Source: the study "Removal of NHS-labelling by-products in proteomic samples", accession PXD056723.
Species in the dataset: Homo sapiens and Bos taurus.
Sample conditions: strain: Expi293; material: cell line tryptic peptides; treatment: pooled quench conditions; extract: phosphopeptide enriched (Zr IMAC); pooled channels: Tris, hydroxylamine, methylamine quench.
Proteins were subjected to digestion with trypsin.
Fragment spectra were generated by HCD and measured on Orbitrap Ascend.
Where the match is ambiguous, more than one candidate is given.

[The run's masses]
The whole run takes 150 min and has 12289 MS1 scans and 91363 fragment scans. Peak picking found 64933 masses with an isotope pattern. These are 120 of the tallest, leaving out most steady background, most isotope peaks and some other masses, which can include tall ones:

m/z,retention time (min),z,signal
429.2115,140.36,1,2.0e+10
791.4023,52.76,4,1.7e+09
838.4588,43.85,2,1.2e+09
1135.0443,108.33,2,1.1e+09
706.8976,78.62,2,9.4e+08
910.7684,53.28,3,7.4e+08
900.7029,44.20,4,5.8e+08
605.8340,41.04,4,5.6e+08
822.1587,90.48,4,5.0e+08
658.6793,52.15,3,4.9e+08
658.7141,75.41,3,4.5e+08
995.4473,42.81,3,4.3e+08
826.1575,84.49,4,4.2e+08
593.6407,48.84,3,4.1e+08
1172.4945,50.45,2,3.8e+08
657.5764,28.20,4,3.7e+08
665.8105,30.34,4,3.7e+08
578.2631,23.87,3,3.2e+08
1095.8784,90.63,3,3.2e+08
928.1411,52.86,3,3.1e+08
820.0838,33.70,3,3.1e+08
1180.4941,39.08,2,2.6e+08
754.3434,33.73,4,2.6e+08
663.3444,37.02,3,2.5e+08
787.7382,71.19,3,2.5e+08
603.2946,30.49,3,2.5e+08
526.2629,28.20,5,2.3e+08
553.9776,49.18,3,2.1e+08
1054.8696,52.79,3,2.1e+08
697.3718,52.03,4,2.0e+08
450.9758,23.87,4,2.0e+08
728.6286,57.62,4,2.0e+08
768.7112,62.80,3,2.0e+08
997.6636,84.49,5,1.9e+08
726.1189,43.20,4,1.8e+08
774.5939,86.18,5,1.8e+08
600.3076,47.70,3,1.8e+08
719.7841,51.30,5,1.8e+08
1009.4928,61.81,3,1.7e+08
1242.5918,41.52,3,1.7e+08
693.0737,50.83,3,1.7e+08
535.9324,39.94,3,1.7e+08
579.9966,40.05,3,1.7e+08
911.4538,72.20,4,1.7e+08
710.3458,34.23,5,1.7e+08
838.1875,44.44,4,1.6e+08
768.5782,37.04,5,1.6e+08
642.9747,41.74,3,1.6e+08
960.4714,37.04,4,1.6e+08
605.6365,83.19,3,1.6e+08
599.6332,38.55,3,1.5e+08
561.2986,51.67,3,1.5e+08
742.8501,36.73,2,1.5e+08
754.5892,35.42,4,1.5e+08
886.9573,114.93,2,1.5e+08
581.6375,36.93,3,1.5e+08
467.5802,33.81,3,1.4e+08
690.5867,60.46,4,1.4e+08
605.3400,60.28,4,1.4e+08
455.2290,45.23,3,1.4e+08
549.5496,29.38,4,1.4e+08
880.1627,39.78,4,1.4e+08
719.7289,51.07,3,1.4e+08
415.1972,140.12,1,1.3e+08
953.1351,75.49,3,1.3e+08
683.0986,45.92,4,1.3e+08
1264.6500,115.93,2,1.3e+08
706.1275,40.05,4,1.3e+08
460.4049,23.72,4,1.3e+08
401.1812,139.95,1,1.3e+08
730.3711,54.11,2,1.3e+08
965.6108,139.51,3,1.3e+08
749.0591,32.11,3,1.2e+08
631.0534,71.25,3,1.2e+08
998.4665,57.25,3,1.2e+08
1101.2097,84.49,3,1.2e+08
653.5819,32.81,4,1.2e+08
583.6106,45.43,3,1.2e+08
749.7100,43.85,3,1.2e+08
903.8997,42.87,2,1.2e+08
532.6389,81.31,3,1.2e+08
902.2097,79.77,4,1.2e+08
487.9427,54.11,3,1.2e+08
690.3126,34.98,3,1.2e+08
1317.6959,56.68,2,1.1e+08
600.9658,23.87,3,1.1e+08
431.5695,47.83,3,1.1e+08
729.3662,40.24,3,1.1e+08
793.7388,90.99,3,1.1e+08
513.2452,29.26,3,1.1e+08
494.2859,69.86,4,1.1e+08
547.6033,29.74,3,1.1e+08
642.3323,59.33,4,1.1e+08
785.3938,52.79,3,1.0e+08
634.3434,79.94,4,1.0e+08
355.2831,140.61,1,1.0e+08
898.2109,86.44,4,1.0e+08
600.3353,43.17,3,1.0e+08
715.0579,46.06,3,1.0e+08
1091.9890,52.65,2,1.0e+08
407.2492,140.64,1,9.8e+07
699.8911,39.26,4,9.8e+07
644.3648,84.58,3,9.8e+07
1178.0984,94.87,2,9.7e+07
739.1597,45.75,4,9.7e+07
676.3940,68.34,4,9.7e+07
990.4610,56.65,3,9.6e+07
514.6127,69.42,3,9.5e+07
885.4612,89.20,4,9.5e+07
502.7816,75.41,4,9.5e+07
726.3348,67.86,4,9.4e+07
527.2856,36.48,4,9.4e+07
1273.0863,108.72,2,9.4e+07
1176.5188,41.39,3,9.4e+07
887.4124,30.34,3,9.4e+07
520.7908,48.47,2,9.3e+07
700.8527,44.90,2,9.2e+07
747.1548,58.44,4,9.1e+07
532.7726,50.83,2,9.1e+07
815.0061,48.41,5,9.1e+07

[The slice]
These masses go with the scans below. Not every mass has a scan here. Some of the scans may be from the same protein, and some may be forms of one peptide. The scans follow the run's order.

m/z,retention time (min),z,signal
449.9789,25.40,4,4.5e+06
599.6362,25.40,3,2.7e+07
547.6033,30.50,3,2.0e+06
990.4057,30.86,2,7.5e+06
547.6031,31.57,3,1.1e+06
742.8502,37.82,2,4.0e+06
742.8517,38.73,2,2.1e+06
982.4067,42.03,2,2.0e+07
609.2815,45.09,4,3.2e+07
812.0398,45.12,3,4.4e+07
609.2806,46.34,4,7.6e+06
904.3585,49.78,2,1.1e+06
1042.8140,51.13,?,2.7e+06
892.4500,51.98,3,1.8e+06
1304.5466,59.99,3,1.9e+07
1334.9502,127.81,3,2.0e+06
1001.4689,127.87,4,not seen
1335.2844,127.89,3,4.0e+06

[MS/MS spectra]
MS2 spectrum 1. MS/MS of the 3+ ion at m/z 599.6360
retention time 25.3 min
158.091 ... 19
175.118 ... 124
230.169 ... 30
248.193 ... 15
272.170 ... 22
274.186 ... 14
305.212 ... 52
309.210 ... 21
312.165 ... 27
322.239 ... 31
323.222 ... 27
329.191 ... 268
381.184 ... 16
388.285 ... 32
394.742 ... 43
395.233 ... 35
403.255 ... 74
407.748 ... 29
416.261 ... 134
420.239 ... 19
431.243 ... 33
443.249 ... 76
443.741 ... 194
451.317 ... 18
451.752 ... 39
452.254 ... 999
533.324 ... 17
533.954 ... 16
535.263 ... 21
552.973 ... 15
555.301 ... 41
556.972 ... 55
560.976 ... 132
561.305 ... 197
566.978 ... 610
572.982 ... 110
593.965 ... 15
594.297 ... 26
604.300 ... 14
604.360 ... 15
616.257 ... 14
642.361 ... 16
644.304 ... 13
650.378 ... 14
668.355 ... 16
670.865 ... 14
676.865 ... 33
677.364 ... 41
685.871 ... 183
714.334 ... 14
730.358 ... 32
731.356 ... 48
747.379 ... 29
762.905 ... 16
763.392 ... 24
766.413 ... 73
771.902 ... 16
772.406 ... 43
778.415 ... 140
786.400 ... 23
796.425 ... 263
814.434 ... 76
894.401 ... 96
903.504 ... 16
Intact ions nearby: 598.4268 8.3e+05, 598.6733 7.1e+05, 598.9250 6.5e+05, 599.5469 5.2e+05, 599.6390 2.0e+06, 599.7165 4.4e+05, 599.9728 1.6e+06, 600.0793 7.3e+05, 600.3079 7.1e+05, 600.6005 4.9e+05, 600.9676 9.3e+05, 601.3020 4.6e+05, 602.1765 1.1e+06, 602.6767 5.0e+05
Peak assignments: y1-NH3 = 158.091; y1 = 175.118; whole tag = 305.212; b2++ = 309.210; y3-NH3 = 312.165; y3 = 329.191; b4++ = 394.742; b5-H2O++ = 443.249; b5-NH3++ = 443.741; b5++ = 452.254; parent-H3PO4+++ = 566.978; parent-NH3+++ = 593.965; parent-NH3+++ M+1 = 594.297; b9-H2O++ = 642.361; b10-H3PO4++ = 685.871; b12-H3PO4++ = 762.905; y8-H3PO4 = 796.425; y8 = 894.401; b5 = 903.504
Shortlist: {"(tmtpro)-RRGNDPLTSS(ph)PGR": "70%", "(tmtpro)-RRGNDPLTS(ph)SPGR": "15%", "(tmtpro)-RRGNDPLT(ph)SSPGR": "5%"}
These differ only in where the modification sits.
From: DNA replication licensing factor MCM2 (MCM2, P49736)

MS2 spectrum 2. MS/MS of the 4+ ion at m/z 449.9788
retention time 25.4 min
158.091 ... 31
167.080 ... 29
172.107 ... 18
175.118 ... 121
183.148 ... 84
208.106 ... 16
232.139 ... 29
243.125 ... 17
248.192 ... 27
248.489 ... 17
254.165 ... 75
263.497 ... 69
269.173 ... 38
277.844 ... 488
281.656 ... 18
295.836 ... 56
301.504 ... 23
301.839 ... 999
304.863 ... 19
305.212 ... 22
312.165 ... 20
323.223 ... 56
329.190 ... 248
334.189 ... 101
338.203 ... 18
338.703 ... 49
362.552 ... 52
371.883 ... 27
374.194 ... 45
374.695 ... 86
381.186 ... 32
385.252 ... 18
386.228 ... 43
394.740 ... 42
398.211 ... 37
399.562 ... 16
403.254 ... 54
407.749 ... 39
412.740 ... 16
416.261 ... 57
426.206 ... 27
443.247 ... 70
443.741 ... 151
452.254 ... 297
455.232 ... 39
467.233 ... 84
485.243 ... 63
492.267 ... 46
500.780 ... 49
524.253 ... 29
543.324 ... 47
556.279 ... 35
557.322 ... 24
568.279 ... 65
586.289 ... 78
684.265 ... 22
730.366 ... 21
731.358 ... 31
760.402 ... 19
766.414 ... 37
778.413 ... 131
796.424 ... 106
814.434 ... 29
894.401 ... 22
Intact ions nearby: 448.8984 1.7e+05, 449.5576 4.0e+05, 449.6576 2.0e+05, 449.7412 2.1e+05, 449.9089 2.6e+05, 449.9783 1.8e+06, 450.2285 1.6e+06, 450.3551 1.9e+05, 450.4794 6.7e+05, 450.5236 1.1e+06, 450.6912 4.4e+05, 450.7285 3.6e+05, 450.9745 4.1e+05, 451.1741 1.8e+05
Peak assignments: y1-NH3 = 158.091; y1 = 175.118; y2 = 232.139; y5-H3PO4++ = 243.125; b4+++ = 263.497; b5+++ = 301.839; whole tag = 305.212; y3-NH3 = 312.165; y3 = 329.190; b6+++ = 334.189; b7+++ = 371.883; b4-NH3++ = 386.228; b4++ = 394.740; y4-H3PO4 = 398.211; b5-H2O++ = 443.247; b5-NH3++ = 443.741; b5++ = 452.254; y5-H3PO4 = 485.243; b6-NH3++ = 492.267; b6++ = 500.780; b7++ = 557.322; y6-H3PO4 = 586.289; y6 = 684.265; y8-H3PO4 = 796.424; y8 = 894.401
Shortlist: {"(tmtpro)-RRGNDPLTSS(ph)PGR": "90%", "(tmtpro)-RRGNDPLTS(ph)SPGR": "10%"}
These differ only in where the modification sits.
From: DNA replication licensing factor MCM2 (MCM2, P49736)

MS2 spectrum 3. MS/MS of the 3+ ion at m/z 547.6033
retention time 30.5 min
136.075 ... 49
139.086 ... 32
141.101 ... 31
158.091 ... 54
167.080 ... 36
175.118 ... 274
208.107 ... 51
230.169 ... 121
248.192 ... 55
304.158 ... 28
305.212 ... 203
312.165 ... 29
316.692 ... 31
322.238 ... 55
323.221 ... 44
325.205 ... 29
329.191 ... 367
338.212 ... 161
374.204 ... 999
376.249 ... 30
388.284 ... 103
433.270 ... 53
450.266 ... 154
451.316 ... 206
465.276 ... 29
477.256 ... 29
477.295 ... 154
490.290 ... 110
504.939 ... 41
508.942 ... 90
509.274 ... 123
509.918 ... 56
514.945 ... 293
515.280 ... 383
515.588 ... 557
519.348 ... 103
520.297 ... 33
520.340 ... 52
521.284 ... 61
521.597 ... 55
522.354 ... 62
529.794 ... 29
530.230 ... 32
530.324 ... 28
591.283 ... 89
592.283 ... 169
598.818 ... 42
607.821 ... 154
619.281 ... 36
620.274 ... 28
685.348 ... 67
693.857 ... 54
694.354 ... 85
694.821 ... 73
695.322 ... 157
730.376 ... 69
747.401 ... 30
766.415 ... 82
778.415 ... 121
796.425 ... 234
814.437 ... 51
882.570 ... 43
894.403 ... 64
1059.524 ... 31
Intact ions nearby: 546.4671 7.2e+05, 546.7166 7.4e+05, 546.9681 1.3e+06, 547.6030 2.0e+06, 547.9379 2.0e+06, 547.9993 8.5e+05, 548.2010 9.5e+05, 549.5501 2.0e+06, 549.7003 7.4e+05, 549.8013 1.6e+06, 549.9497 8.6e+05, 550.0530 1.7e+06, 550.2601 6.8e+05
Compared with scan 2, the neutral mass is about 156.10 Da lighter. Shared peaks include that scan's y1, y3 and y8. Shifted by that mass, divided by the ion's charge: scan 2's b4++ to 316.692 (b3++ here), b5++ to 374.204 (b4++ here).
Peak assignments: y1-NH3 = 158.091; y1 = 175.118; whole tag = 305.212; y3-NH3 = 312.165; b3++ = 316.692; y3 = 329.191; b4++ = 374.204; parent-H3PO4+++ = 514.945; parent-H3PO4+++ M+1 = 515.280; b7-NH3++ = 521.284; b7++ = 529.794; b9-H3PO4++ = 607.821; b4-NH3 = 730.376; b4 = 747.401; y8-H3PO4 = 796.425; y8 = 894.403
Shortlist: {"(tmtpro)-RGNDPLTSS(ph)PGR": "80%", "(tmtpro)-RGNDPLTS(ph)SPGR": "10%"}
These differ only in where the modification sits.
From: DNA replication licensing factor MCM2 (MCM2, P49736)

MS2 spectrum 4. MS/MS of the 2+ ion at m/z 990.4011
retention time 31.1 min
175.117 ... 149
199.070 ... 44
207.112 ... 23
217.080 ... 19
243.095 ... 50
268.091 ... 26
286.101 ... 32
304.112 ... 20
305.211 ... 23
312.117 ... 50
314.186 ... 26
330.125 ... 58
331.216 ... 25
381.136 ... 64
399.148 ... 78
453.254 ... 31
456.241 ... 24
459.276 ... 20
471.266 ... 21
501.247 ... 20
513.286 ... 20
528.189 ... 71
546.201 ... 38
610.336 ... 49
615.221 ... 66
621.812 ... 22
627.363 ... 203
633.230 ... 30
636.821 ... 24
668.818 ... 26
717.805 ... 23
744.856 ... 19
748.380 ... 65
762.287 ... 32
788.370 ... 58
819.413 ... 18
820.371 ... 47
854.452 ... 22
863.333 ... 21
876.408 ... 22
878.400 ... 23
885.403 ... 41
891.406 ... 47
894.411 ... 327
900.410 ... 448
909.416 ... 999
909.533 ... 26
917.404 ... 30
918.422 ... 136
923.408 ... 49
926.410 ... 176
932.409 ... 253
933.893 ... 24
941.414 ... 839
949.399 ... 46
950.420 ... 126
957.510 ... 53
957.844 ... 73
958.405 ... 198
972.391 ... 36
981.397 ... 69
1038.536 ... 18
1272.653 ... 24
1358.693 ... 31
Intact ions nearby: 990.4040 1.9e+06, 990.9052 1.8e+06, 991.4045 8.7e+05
Peak assignments: y1 = 175.117; b2 = 243.095; int ESS-H2O = 286.101; int ESS = 304.112; b3-H2O = 312.117; y2-NH3 = 314.186; b3 = 330.125; y2 = 331.216; b4-H2O = 399.148; int PAQR = 453.254; y3 = 459.276; y9-H3PO4++ = 501.247; y4-NH3 = 513.286; b5-H2O = 528.189; b5 = 546.201; y5-NH3 = 610.336; b6-H2O = 615.221; y5 = 627.363; b6 = 633.230; y12-H3PO4++ = 668.818; y12++ = 717.805; b7-H2O = 762.287; y15-H3PO4++ = 820.371; y8-H3PO4 = 854.452; b8-H2O = 863.333; y16++ = 933.893; parent-H3PO4++ = 941.414; parent-CH4SO++ = 958.405; parent-H2O++ = 981.397
Shortlist: {"(ac)-AESSESFTM(ox)ASS(ph)PAQRR": "90%", "(ac)-AESSESFTM(ox)AS(ph)SPAQRR": "5%"}
These differ only in where the modification sits.
From: DNA replication licensing factor MCM2 (MCM2, P49736)

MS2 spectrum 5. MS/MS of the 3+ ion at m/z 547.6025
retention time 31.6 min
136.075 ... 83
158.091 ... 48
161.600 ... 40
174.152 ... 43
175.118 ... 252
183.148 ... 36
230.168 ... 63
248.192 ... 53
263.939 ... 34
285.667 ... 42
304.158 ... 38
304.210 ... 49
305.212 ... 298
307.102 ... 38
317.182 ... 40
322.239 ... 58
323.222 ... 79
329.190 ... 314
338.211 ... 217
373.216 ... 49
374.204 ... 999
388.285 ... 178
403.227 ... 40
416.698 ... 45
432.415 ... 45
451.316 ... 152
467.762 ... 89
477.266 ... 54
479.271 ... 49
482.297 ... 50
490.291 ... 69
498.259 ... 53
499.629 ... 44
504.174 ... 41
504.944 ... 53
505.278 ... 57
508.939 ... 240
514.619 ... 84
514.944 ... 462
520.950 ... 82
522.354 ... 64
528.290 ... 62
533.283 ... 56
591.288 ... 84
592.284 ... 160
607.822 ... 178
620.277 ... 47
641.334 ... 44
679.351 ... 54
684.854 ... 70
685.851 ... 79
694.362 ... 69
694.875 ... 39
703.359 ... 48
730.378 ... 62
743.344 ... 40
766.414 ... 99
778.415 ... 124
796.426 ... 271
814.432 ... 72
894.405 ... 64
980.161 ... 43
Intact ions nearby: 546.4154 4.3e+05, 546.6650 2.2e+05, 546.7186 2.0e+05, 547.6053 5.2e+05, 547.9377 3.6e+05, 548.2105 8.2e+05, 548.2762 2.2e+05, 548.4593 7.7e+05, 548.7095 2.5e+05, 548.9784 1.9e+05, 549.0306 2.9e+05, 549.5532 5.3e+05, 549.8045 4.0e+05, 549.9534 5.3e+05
Relative to scan 2, the neutral mass is about 156.10 Da lighter. Recurring here: scan 2's y1, y3 and y8. Shifted by that mass, divided by the ion's charge: scan 2's b5++ to 374.204 (b4++ here), b7++ to 479.271 (b6++ here).
Peak assignments: y1-NH3 = 158.091; y1 = 175.118; whole tag = 305.212; y3 = 329.190; b4++ = 374.204; b6++ = 479.271; parent-H3PO4+++ = 514.944; b9-H3PO4++ = 607.822; b11-H3PO4++ = 684.854; b4-NH3 = 730.378; y8-H3PO4 = 796.426; y8 = 894.405
Shortlist: {"(tmtpro)-RGNDPLTSS(ph)PGR": "70%", "(tmtpro)-RGNDPLTS(ph)SPGR": "15%", "(tmtpro)-RGNDPLT(ph)SSPGR": "5%"}
These differ only in where the modification sits.
From: DNA replication licensing factor MCM2 (MCM2, P49736)

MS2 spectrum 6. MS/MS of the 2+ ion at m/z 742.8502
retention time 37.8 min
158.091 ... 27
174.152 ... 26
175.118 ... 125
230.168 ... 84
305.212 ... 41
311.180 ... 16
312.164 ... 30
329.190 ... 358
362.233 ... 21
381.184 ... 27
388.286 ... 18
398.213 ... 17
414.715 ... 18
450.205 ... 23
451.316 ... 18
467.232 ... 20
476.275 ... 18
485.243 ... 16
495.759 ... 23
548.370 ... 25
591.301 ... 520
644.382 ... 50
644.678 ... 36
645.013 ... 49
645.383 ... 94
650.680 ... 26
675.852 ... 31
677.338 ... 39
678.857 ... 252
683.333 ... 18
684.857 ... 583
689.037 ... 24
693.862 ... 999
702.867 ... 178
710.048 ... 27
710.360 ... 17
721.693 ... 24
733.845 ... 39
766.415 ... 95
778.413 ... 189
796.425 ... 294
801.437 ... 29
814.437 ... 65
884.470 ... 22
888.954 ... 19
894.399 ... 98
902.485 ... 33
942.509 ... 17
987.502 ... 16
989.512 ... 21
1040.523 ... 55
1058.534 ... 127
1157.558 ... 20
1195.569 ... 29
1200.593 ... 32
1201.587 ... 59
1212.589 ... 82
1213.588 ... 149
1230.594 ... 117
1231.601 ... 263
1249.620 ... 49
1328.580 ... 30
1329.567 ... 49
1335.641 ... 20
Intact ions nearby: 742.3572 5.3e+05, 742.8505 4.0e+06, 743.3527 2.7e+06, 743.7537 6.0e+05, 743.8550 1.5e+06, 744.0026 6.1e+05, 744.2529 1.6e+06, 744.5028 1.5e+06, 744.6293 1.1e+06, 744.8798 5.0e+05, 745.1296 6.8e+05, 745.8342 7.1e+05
Compared with scan 2, the neutral mass is about 312.20 Da lighter. Shared peaks include scan 2's y1, y3 and y8.
Peak assignments: y1-NH3 = 158.091; y1 = 175.118; whole tag = 305.212; y3-H2O = 311.180; y3-NH3 = 312.164; y3 = 329.190; b1 = 362.233; y4-H3PO4 = 398.213; b2 = 476.275; y5-H3PO4 = 485.243; b3 = 591.301; parent-H3PO4++ = 693.862; parent-H2O++ = 733.845; y8-H3PO4 = 796.425; b5 = 801.437; b6-H2O = 884.470; y8 = 894.399; b6 = 902.485; b7 = 989.512; b8-H3PO4 = 1058.534
Shortlist: {"(tmtpro)-GNDPLTSS(ph)PGR": "99%"}
From: DNA replication licensing factor MCM2 (MCM2, P49736)

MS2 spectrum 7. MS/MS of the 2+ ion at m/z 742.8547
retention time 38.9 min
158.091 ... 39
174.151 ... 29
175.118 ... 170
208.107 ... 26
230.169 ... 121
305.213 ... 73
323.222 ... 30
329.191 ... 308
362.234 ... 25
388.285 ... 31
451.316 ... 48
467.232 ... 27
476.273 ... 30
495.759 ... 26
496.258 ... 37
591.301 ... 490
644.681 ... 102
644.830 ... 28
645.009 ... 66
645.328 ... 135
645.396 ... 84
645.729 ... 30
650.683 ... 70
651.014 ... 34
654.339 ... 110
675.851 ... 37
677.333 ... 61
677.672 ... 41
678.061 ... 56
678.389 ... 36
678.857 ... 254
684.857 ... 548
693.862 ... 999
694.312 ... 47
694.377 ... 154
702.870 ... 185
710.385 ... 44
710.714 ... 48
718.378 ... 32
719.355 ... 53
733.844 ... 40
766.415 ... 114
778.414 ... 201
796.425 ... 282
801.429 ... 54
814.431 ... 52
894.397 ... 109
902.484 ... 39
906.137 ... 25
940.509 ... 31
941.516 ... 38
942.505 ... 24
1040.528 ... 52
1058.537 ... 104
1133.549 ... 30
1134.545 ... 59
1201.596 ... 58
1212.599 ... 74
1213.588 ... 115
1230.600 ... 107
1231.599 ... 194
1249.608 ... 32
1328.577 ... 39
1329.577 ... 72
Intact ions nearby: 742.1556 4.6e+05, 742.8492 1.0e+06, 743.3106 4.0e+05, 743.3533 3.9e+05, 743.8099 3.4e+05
Same precursor as scan 6. Recurring here: that scan's b1, b2, b3, b5, b6, y1, y3 and y8.
Peak assignments: y1-NH3 = 158.091; y1 = 175.118; whole tag = 305.213; y3 = 329.191; b1 = 362.234; b2 = 476.273; b3 = 591.301; parent-H3PO4++ = 693.862; parent-H2O++ = 733.844; y8-H3PO4 = 796.425; b5 = 801.429; y8 = 894.397; b6 = 902.484; b8-H3PO4 = 1058.537; b10-H3PO4 = 1212.599
Shortlist: {"(tmtpro)-GNDPLTSS(ph)PGR": "85%", "(tmtpro)-GNDPLTS(ph)SPGR": "15%"}
These differ only in where the modification sits.
From: DNA replication licensing factor MCM2 (MCM2, P49736)

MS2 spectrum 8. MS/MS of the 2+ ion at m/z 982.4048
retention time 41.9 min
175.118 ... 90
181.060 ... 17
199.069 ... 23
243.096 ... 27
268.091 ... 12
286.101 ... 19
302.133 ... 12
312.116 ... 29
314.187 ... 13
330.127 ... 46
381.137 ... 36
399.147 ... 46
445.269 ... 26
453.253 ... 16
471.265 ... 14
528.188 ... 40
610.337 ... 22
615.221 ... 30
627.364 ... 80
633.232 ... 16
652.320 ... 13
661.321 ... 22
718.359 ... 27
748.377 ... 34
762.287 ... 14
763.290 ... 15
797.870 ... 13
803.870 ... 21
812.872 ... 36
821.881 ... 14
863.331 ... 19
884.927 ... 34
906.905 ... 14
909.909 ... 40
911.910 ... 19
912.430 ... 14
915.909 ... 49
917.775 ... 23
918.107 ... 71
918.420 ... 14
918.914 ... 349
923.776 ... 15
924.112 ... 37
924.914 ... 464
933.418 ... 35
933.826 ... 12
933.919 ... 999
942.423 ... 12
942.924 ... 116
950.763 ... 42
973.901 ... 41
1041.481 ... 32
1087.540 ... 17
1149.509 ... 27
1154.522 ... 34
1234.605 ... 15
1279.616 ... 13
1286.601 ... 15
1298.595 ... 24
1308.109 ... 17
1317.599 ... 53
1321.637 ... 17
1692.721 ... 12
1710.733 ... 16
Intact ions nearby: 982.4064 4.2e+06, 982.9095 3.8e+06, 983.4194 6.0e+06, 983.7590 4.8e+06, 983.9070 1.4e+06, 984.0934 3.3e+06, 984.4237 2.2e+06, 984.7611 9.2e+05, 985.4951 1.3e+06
Peak assignments: y1 = 175.118; b2 = 243.096; a3 = 302.133; b3-H2O = 312.116; y2-NH3 = 314.187; b3 = 330.127; b4-H2O = 399.147; b5-H2O = 528.188; y5-NH3 = 610.337; b6-H2O = 615.221; y5 = 627.364; b6 = 633.232; b7-H2O = 762.287; b8-H2O = 863.331; parent-H3PO4++ = 933.418; parent-NH3++ = 973.901
Shortlist: {"(ac)-AESSESFTMASS(ph)PAQRR": "40%", "(ac)-AESS(ph)ESFTMASSPAQRR": "35%", "other": "25%"}
These differ only in where the modification sits.
From: DNA replication licensing factor MCM2 (MCM2, P49736), if the peptide is right

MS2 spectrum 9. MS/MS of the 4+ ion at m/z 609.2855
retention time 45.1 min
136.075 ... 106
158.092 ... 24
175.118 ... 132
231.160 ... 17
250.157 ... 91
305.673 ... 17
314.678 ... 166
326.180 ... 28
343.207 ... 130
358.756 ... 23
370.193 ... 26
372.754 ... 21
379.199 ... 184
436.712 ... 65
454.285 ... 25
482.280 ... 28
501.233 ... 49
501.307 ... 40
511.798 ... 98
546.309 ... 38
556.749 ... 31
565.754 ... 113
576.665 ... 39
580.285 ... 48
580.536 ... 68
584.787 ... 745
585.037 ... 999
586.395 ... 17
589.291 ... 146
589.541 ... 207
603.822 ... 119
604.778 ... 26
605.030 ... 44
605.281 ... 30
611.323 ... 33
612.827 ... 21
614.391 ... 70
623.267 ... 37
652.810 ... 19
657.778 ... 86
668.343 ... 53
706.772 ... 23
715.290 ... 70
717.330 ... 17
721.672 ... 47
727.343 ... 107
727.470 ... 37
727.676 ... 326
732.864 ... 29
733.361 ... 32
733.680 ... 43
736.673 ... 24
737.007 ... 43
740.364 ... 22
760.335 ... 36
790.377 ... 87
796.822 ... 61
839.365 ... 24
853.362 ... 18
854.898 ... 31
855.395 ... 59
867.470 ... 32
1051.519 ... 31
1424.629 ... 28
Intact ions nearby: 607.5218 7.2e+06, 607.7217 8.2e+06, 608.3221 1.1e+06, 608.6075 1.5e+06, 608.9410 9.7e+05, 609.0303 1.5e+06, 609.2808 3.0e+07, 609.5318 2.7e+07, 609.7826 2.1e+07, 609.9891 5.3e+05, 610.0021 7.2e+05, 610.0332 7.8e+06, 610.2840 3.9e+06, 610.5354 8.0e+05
Peak assignments: Imm-Y = 136.075; y1-NH3 = 158.092; y1 = 175.118; b1++ = 231.160; y4++ = 250.157; y5-H2O++ = 305.673; y5++ = 314.678; y3-NH3 = 326.180; y3 = 343.207; y6-H2O++ = 370.193; b4++ = 372.754; y6++ = 379.199; y7++ = 436.712; b5++ = 454.285; y4-NH3 = 482.280; y8++ = 501.233; b2-NH3 = 501.307; b6++ = 511.798; b7-H3PO4++ = 546.309; y9-H2O++ = 556.749; y9++ = 565.754; parent-H3PO4++++ = 584.787; parent-H3PO4++++ M+1 = 585.037; b8-H3PO4++ = 603.822; parent-H2O++++ = 604.778; parent-NH3++++ = 605.030; parent-NH3++++ M+1 = 605.281; y5-NH3 = 611.323; b3-NH3 = 614.391; y10++ = 623.267; b8++ = 652.810; y11-H3PO4++ = 657.778; b9-H3PO4++ = 668.343; y11++ = 706.772; y12-H3PO4++ = 715.290; b9++ = 717.330; b4-NH3 = 727.470; b10-H3PO4++ = 732.864; b10-H3PO4++ M+1 = 733.361; y6-NH3 = 740.364; b11-H3PO4++ = 790.377; y13-H3PO4++ = 796.822; b11++ = 839.365; y14-H3PO4++ = 853.362; b12-H3PO4++ = 854.898; y7-NH3 = 855.395
Shortlist: {"(tmtpro)-RGLLYDS(ph)DEEDEERPAR": "99%"}
From: DNA replication licensing factor MCM2 (MCM2, P49736)

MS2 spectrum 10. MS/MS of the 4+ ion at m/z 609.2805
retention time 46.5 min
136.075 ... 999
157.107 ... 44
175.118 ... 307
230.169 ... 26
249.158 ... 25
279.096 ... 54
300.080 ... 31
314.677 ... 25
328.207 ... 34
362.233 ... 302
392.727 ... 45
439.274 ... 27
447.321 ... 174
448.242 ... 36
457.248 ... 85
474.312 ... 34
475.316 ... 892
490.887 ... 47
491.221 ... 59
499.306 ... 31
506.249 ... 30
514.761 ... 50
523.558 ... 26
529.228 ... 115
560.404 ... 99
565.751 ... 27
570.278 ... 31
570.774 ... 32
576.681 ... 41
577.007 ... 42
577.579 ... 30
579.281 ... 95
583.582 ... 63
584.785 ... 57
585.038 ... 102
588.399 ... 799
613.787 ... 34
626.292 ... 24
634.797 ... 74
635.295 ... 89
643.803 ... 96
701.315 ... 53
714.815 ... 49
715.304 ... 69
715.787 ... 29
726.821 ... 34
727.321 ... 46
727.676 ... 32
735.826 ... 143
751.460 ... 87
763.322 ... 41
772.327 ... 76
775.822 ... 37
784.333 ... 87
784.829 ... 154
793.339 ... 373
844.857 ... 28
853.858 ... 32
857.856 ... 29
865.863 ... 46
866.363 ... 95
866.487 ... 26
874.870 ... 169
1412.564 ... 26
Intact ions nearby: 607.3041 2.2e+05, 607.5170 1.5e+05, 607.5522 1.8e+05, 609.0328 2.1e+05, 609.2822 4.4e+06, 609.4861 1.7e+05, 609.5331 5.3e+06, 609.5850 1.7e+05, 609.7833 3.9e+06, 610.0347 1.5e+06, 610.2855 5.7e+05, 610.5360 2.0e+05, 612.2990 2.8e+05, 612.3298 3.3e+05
Same precursor as scan 9. Shared peaks include that scan's y1, y5++ and y9++.
Peak assignments: Imm-Y = 136.075; y1-H2O = 157.107; y1 = 175.118; y5++ = 314.677; y4 = 499.306; y9++ = 565.751; parent-H3PO4++++ = 584.785; parent-H3PO4++++ M+1 = 585.038; b8-H2O++ = 643.803; y12-H3PO4++ = 715.304
Shortlist: {"(tmtpro)-RGLLYDS(ph)DEEDEERPAR": "65%", "(tmtpro)-RGLLY(ph)DSDEEDEERPAR": "25%"}
These differ only in where the modification sits.
From: DNA replication licensing factor MCM2 (MCM2, P49736)

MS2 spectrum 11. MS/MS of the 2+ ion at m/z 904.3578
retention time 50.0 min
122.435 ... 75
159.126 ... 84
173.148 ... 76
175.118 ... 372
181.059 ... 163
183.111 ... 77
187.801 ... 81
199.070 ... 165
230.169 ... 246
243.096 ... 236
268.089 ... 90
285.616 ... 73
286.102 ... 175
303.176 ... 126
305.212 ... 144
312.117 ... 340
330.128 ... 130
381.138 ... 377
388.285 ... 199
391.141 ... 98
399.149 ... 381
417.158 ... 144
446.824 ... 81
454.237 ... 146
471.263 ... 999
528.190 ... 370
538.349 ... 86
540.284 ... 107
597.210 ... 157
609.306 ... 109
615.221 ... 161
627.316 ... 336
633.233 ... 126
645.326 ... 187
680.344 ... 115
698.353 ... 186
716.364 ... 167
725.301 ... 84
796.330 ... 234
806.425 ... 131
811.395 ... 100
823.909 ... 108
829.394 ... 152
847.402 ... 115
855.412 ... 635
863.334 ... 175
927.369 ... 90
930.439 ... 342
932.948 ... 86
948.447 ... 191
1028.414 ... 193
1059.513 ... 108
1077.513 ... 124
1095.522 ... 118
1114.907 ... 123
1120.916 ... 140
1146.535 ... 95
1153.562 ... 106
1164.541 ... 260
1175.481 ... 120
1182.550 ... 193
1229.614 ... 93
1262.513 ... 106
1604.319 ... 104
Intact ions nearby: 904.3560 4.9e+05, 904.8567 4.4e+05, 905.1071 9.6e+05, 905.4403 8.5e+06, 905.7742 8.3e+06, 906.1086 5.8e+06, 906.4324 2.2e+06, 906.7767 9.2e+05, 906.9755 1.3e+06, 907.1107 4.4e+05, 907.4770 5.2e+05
Compared with scan 4, the neutral mass is about 172.09 Da lighter. Recurring here: that scan's b2, b3, b6 and y1.
Peak assignments: y1 = 175.118; b2 = 243.096; y2 = 303.176; b3-H2O = 312.117; b3 = 330.128; int SSES = 391.141; b4-H2O = 399.149; b4 = 417.158; y4-NH3 = 454.237; y4 = 471.263; b5-H2O = 528.190; y5-H3PO4 = 540.284; b6-H2O = 615.221; y6-H3PO4 = 627.316; b6 = 633.233; y7-H3PO4 = 698.353; y7 = 796.330; y8-H3PO4 = 829.394; b8-H2O = 863.334; y8 = 927.369; y9-H3PO4 = 930.439; y9 = 1028.414; y10-H3PO4 = 1077.513; y11-H3PO4 = 1164.541; y10 = 1175.481; y11 = 1262.513
Shortlist: {"(ac)-AESSESFTMASS(ph)PAQR": "98%"}
From: DNA replication licensing factor MCM2 (MCM2, P49736)

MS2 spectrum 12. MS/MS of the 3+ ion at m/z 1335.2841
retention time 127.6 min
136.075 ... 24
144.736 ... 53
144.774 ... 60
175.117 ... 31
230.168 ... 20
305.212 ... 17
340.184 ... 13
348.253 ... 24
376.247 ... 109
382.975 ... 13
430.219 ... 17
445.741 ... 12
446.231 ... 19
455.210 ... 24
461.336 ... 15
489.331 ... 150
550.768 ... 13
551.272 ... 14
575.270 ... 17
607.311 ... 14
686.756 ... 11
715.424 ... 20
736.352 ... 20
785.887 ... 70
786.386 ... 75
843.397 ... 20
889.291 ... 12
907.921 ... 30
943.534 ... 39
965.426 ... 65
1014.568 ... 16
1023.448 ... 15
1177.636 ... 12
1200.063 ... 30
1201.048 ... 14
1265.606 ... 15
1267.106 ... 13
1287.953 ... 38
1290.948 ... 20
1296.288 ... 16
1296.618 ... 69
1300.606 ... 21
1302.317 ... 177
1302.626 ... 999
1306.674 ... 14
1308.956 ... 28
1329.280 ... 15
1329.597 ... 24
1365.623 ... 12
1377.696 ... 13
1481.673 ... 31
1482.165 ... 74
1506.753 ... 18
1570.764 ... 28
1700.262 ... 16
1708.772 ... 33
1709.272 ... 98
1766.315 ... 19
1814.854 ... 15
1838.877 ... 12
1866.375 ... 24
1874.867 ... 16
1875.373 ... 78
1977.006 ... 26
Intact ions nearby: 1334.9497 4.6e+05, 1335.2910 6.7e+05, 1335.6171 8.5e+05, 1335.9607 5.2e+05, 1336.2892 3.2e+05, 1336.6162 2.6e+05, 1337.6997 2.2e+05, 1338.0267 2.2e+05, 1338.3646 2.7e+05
Peak assignments: Imm-Y = 136.075; y1 = 175.117; whole tag = 305.212; int IPE = 340.184; a1 = 348.253; b1 = 376.247; y7++ = 430.219; y4 = 446.231; int PELD = 455.210; a2 = 461.336; b2 = 489.331; y10-H3PO4++ = 550.768; y10-H3PO4++ M+1 = 551.272; y5 = 575.270; y11-H3PO4++ = 607.311; b4 = 715.424; y13-H3PO4++ = 736.352; y14-H3PO4++ = 785.887; y14-H3PO4++ M+1 = 786.386; y15-H3PO4++ = 843.397; y16-H3PO4++ = 907.921; b6 = 943.534; y17-H3PO4++ = 965.426; b7 = 1014.568; b8 = 1177.636; y22-H3PO4++ = 1200.063; b9 = 1306.674; parent-NH3+++ = 1329.280; b10 = 1377.696; y27-H3PO4++ = 1481.673; y27-H3PO4++ M+1 = 1482.165; b11 = 1506.753; y14-H3PO4 = 1570.764; y31-H3PO4++ = 1708.772; y31-H3PO4++ M+1 = 1709.272
Shortlist: {"(tmtpro)-AIPELDAYEAEGLALDDEDVEELTAS(ph)QREAAER with an M+1 precursor": "60%", "(tmtpro)-AIPELDAYEAEGLALDDEDVEELT(ph)ASQREAAER with an M+1 precursor": "40%"}
These differ only in where the modification sits.
From: DNA replication licensing factor MCM2 (MCM2, P49736)

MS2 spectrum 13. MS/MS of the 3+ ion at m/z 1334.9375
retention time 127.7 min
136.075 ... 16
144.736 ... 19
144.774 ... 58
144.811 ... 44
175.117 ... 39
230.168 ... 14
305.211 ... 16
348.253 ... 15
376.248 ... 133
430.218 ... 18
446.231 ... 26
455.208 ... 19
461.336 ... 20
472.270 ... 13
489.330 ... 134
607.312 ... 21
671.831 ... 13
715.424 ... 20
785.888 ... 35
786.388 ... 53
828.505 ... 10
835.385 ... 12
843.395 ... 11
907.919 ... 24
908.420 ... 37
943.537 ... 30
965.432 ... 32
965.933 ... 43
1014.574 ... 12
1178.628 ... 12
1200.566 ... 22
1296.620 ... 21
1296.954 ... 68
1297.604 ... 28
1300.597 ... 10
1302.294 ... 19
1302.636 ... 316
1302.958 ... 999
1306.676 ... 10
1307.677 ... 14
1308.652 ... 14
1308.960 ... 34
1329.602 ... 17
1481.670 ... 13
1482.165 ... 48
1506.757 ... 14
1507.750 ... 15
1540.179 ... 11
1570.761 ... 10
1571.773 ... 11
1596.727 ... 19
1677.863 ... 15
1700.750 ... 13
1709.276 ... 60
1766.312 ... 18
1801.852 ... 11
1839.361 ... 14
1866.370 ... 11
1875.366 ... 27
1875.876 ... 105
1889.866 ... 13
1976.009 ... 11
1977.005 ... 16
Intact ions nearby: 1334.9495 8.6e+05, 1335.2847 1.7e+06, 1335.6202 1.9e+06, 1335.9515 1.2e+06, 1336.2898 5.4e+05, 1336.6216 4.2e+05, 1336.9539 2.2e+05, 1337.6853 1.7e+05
Peak assignments: Imm-Y = 136.075; y1 = 175.117; whole tag = 305.211; a1 = 348.253; b1 = 376.248; y7++ = 430.218; y4 = 446.231; int PELD = 455.208; a2 = 461.336; b2 = 489.330; y11-H3PO4++ = 607.312; y12-H3PO4++ = 671.831; b4 = 715.424; y14-H3PO4++ = 785.888; y14-H3PO4++ M+1 = 786.388; b5 = 828.505; y15-H3PO4++ = 843.395; y16-H3PO4++ = 907.919; y16-H3PO4++ M+1 = 908.420; b6 = 943.537; y17-H3PO4++ = 965.432; y17-H3PO4++ M+1 = 965.933; b7 = 1014.574; parent-H3PO4+++ = 1302.294; b9 = 1306.676; b9 M+1 = 1307.677; y27-H3PO4++ = 1481.670; b11 = 1506.757; b11 M+1 = 1507.750; y14-H3PO4 = 1570.761; y14-H3PO4 M+1 = 1571.773; b16 = 1976.009; b16 M+1 = 1977.005
Shortlist: {"(tmtpro)-AIPELDAYEAEGLALDDEDVEELTAS(ph)QREAAER": "65%", "(tmtpro)-AIPELDAYEAEGLALDDEDVEELT(ph)ASQREAAER": "30%"}
These differ only in where the modification sits.
From: DNA replication licensing factor MCM2 (MCM2, P49736)

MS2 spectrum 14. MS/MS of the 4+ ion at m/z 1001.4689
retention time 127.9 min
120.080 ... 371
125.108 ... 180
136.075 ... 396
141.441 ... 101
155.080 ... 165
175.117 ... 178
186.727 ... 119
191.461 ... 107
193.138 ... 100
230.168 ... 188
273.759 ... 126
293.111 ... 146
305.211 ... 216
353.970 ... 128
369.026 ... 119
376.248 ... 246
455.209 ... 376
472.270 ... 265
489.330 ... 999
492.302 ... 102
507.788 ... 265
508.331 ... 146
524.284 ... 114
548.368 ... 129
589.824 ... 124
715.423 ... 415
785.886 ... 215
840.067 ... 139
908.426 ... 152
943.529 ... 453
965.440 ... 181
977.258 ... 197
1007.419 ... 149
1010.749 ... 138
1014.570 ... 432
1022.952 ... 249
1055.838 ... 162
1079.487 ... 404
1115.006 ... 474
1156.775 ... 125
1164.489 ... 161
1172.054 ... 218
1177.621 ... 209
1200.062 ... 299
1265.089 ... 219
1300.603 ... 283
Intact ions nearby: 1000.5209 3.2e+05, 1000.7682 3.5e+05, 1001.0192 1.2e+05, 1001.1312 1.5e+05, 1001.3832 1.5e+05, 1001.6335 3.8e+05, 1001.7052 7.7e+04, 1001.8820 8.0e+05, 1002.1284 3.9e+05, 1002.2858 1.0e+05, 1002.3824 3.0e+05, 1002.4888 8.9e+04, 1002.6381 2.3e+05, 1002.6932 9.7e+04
Peak assignments: Imm-Y = 136.075; y1 = 175.117; int YE = 293.111; whole tag = 305.211; b1 = 376.248; int PELD = 455.209; b2 = 489.330; b4 = 715.423; y14-H3PO4++ = 785.886; b6 = 943.529; y17-H3PO4++ = 965.440; b7 = 1014.570; y18-H3PO4++ = 1022.952; y19-H3PO4++ = 1079.487; y20-H3PO4++ = 1115.006; b8 = 1177.621; y22-H3PO4++ = 1200.062
Shortlist: {"(tmtpro)-AIPELDAYEAEGLALDDEDVEELTAS(ph)QREAAER": "60%", "(tmtpro)-AIPELDAYEAEGLALDDEDVEELT(ph)ASQREAAER": "25%"}
These differ only in where the modification sits.
From: DNA replication licensing factor MCM2 (MCM2, P49736)

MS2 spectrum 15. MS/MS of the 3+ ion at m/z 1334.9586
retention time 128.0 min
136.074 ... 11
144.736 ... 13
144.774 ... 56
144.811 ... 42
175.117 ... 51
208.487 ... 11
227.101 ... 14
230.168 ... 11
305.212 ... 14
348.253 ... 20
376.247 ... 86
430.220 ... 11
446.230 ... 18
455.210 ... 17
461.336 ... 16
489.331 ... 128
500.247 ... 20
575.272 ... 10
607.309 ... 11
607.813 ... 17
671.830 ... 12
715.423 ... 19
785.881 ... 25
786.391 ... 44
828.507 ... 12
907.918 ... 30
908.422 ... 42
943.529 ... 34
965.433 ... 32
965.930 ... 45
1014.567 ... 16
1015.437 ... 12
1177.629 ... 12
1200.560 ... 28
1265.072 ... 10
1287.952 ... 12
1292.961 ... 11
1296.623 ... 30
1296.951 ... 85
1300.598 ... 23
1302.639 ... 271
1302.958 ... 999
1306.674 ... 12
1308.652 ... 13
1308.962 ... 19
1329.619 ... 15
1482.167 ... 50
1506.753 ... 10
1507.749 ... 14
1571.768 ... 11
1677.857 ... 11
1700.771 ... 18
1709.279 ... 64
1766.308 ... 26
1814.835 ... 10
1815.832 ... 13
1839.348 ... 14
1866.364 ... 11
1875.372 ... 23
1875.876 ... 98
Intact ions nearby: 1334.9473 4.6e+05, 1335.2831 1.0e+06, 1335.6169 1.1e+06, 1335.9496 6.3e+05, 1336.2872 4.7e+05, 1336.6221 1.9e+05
Peak assignments: Imm-Y = 136.074; y1 = 175.117; whole tag = 305.212; a1 = 348.253; b1 = 376.247; y7++ = 430.220; y4 = 446.230; int PELD = 455.210; a2 = 461.336; b2 = 489.331; y9-H3PO4++ = 500.247; y5 = 575.272; y11-H3PO4++ = 607.309; y12-H3PO4++ = 671.830; b4 = 715.423; y14-H3PO4++ = 785.881; b5 = 828.507; y16-H3PO4++ = 907.918; y16-H3PO4++ M+1 = 908.422; b6 = 943.529; y17-H3PO4++ = 965.433; y17-H3PO4++ M+1 = 965.930; b7 = 1014.567; b8 = 1177.629; b9 = 1306.674; b11 = 1506.753; b11 M+1 = 1507.749; b30++ = 1814.835
Shortlist: {"(tmtpro)-AIPELDAYEAEGLALDDEDVEELTAS(ph)QREAAER": "90%", "(tmtpro)-AIPELDAYEAEGLALDDEDVEELT(ph)ASQREAAER": "10%"}
These differ only in where the modification sits.
From: DNA replication licensing factor MCM2 (MCM2, P49736)

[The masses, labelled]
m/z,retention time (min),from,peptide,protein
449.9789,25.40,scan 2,(tmtpro)-RRGNDPLTSS(ph)PGR (site uncertain),MCM2
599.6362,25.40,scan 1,(tmtpro)-RRGNDPLTSS(ph)PGR (site uncertain),MCM2
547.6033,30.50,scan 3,(tmtpro)-RGNDPLTSS(ph)PGR (site uncertain),MCM2
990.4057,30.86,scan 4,(ac)-AESSESFTM(ox)ASS(ph)PAQRR (site uncertain),MCM2
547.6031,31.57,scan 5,(tmtpro)-RGNDPLTSS(ph)PGR (site uncertain),MCM2
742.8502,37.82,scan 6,(tmtpro)-GNDPLTSS(ph)PGR,MCM2
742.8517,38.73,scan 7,(tmtpro)-GNDPLTSS(ph)PGR (site uncertain),MCM2
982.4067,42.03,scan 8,(ac)-AESSESFTMASS(ph)PAQRR (only a guess),"MCM2, if the peptide is right"
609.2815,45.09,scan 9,(tmtpro)-RGLLYDS(ph)DEEDEERPAR,MCM2
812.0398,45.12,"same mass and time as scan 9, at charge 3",(tmtpro)-RGLLYDS(ph)DEEDEERPAR,MCM2
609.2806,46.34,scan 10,(tmtpro)-RGLLYDS(ph)DEEDEERPAR (site uncertain),MCM2
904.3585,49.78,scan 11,(ac)-AESSESFTMASS(ph)PAQR,MCM2
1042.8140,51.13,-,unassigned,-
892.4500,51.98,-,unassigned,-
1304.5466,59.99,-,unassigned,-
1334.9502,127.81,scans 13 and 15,(tmtpro)-AIPELDAYEAEGLALDDEDVEELTAS(ph)QREAAER (site uncertain),MCM2
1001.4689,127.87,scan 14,(tmtpro)-AIPELDAYEAEGLALDDEDVEELTAS(ph)QREAAER (site uncertain),MCM2
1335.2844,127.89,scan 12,(tmtpro)-AIPELDAYEAEGLALDDEDVEELTAS(ph)QREAAER with an M+1 precursor (site uncertain),MCM2

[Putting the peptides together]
- Scans 1, 2, 3, 4, 5, 6, 7, 9, 10, 11, 12, 13, 14 and 15: 7 peptides of DNA replication licensing factor MCM2 (MCM2, P49736). These scans cover residues 2-30, 83-115 and 133-149 of its 904 residues. Scan 8 may belong here too.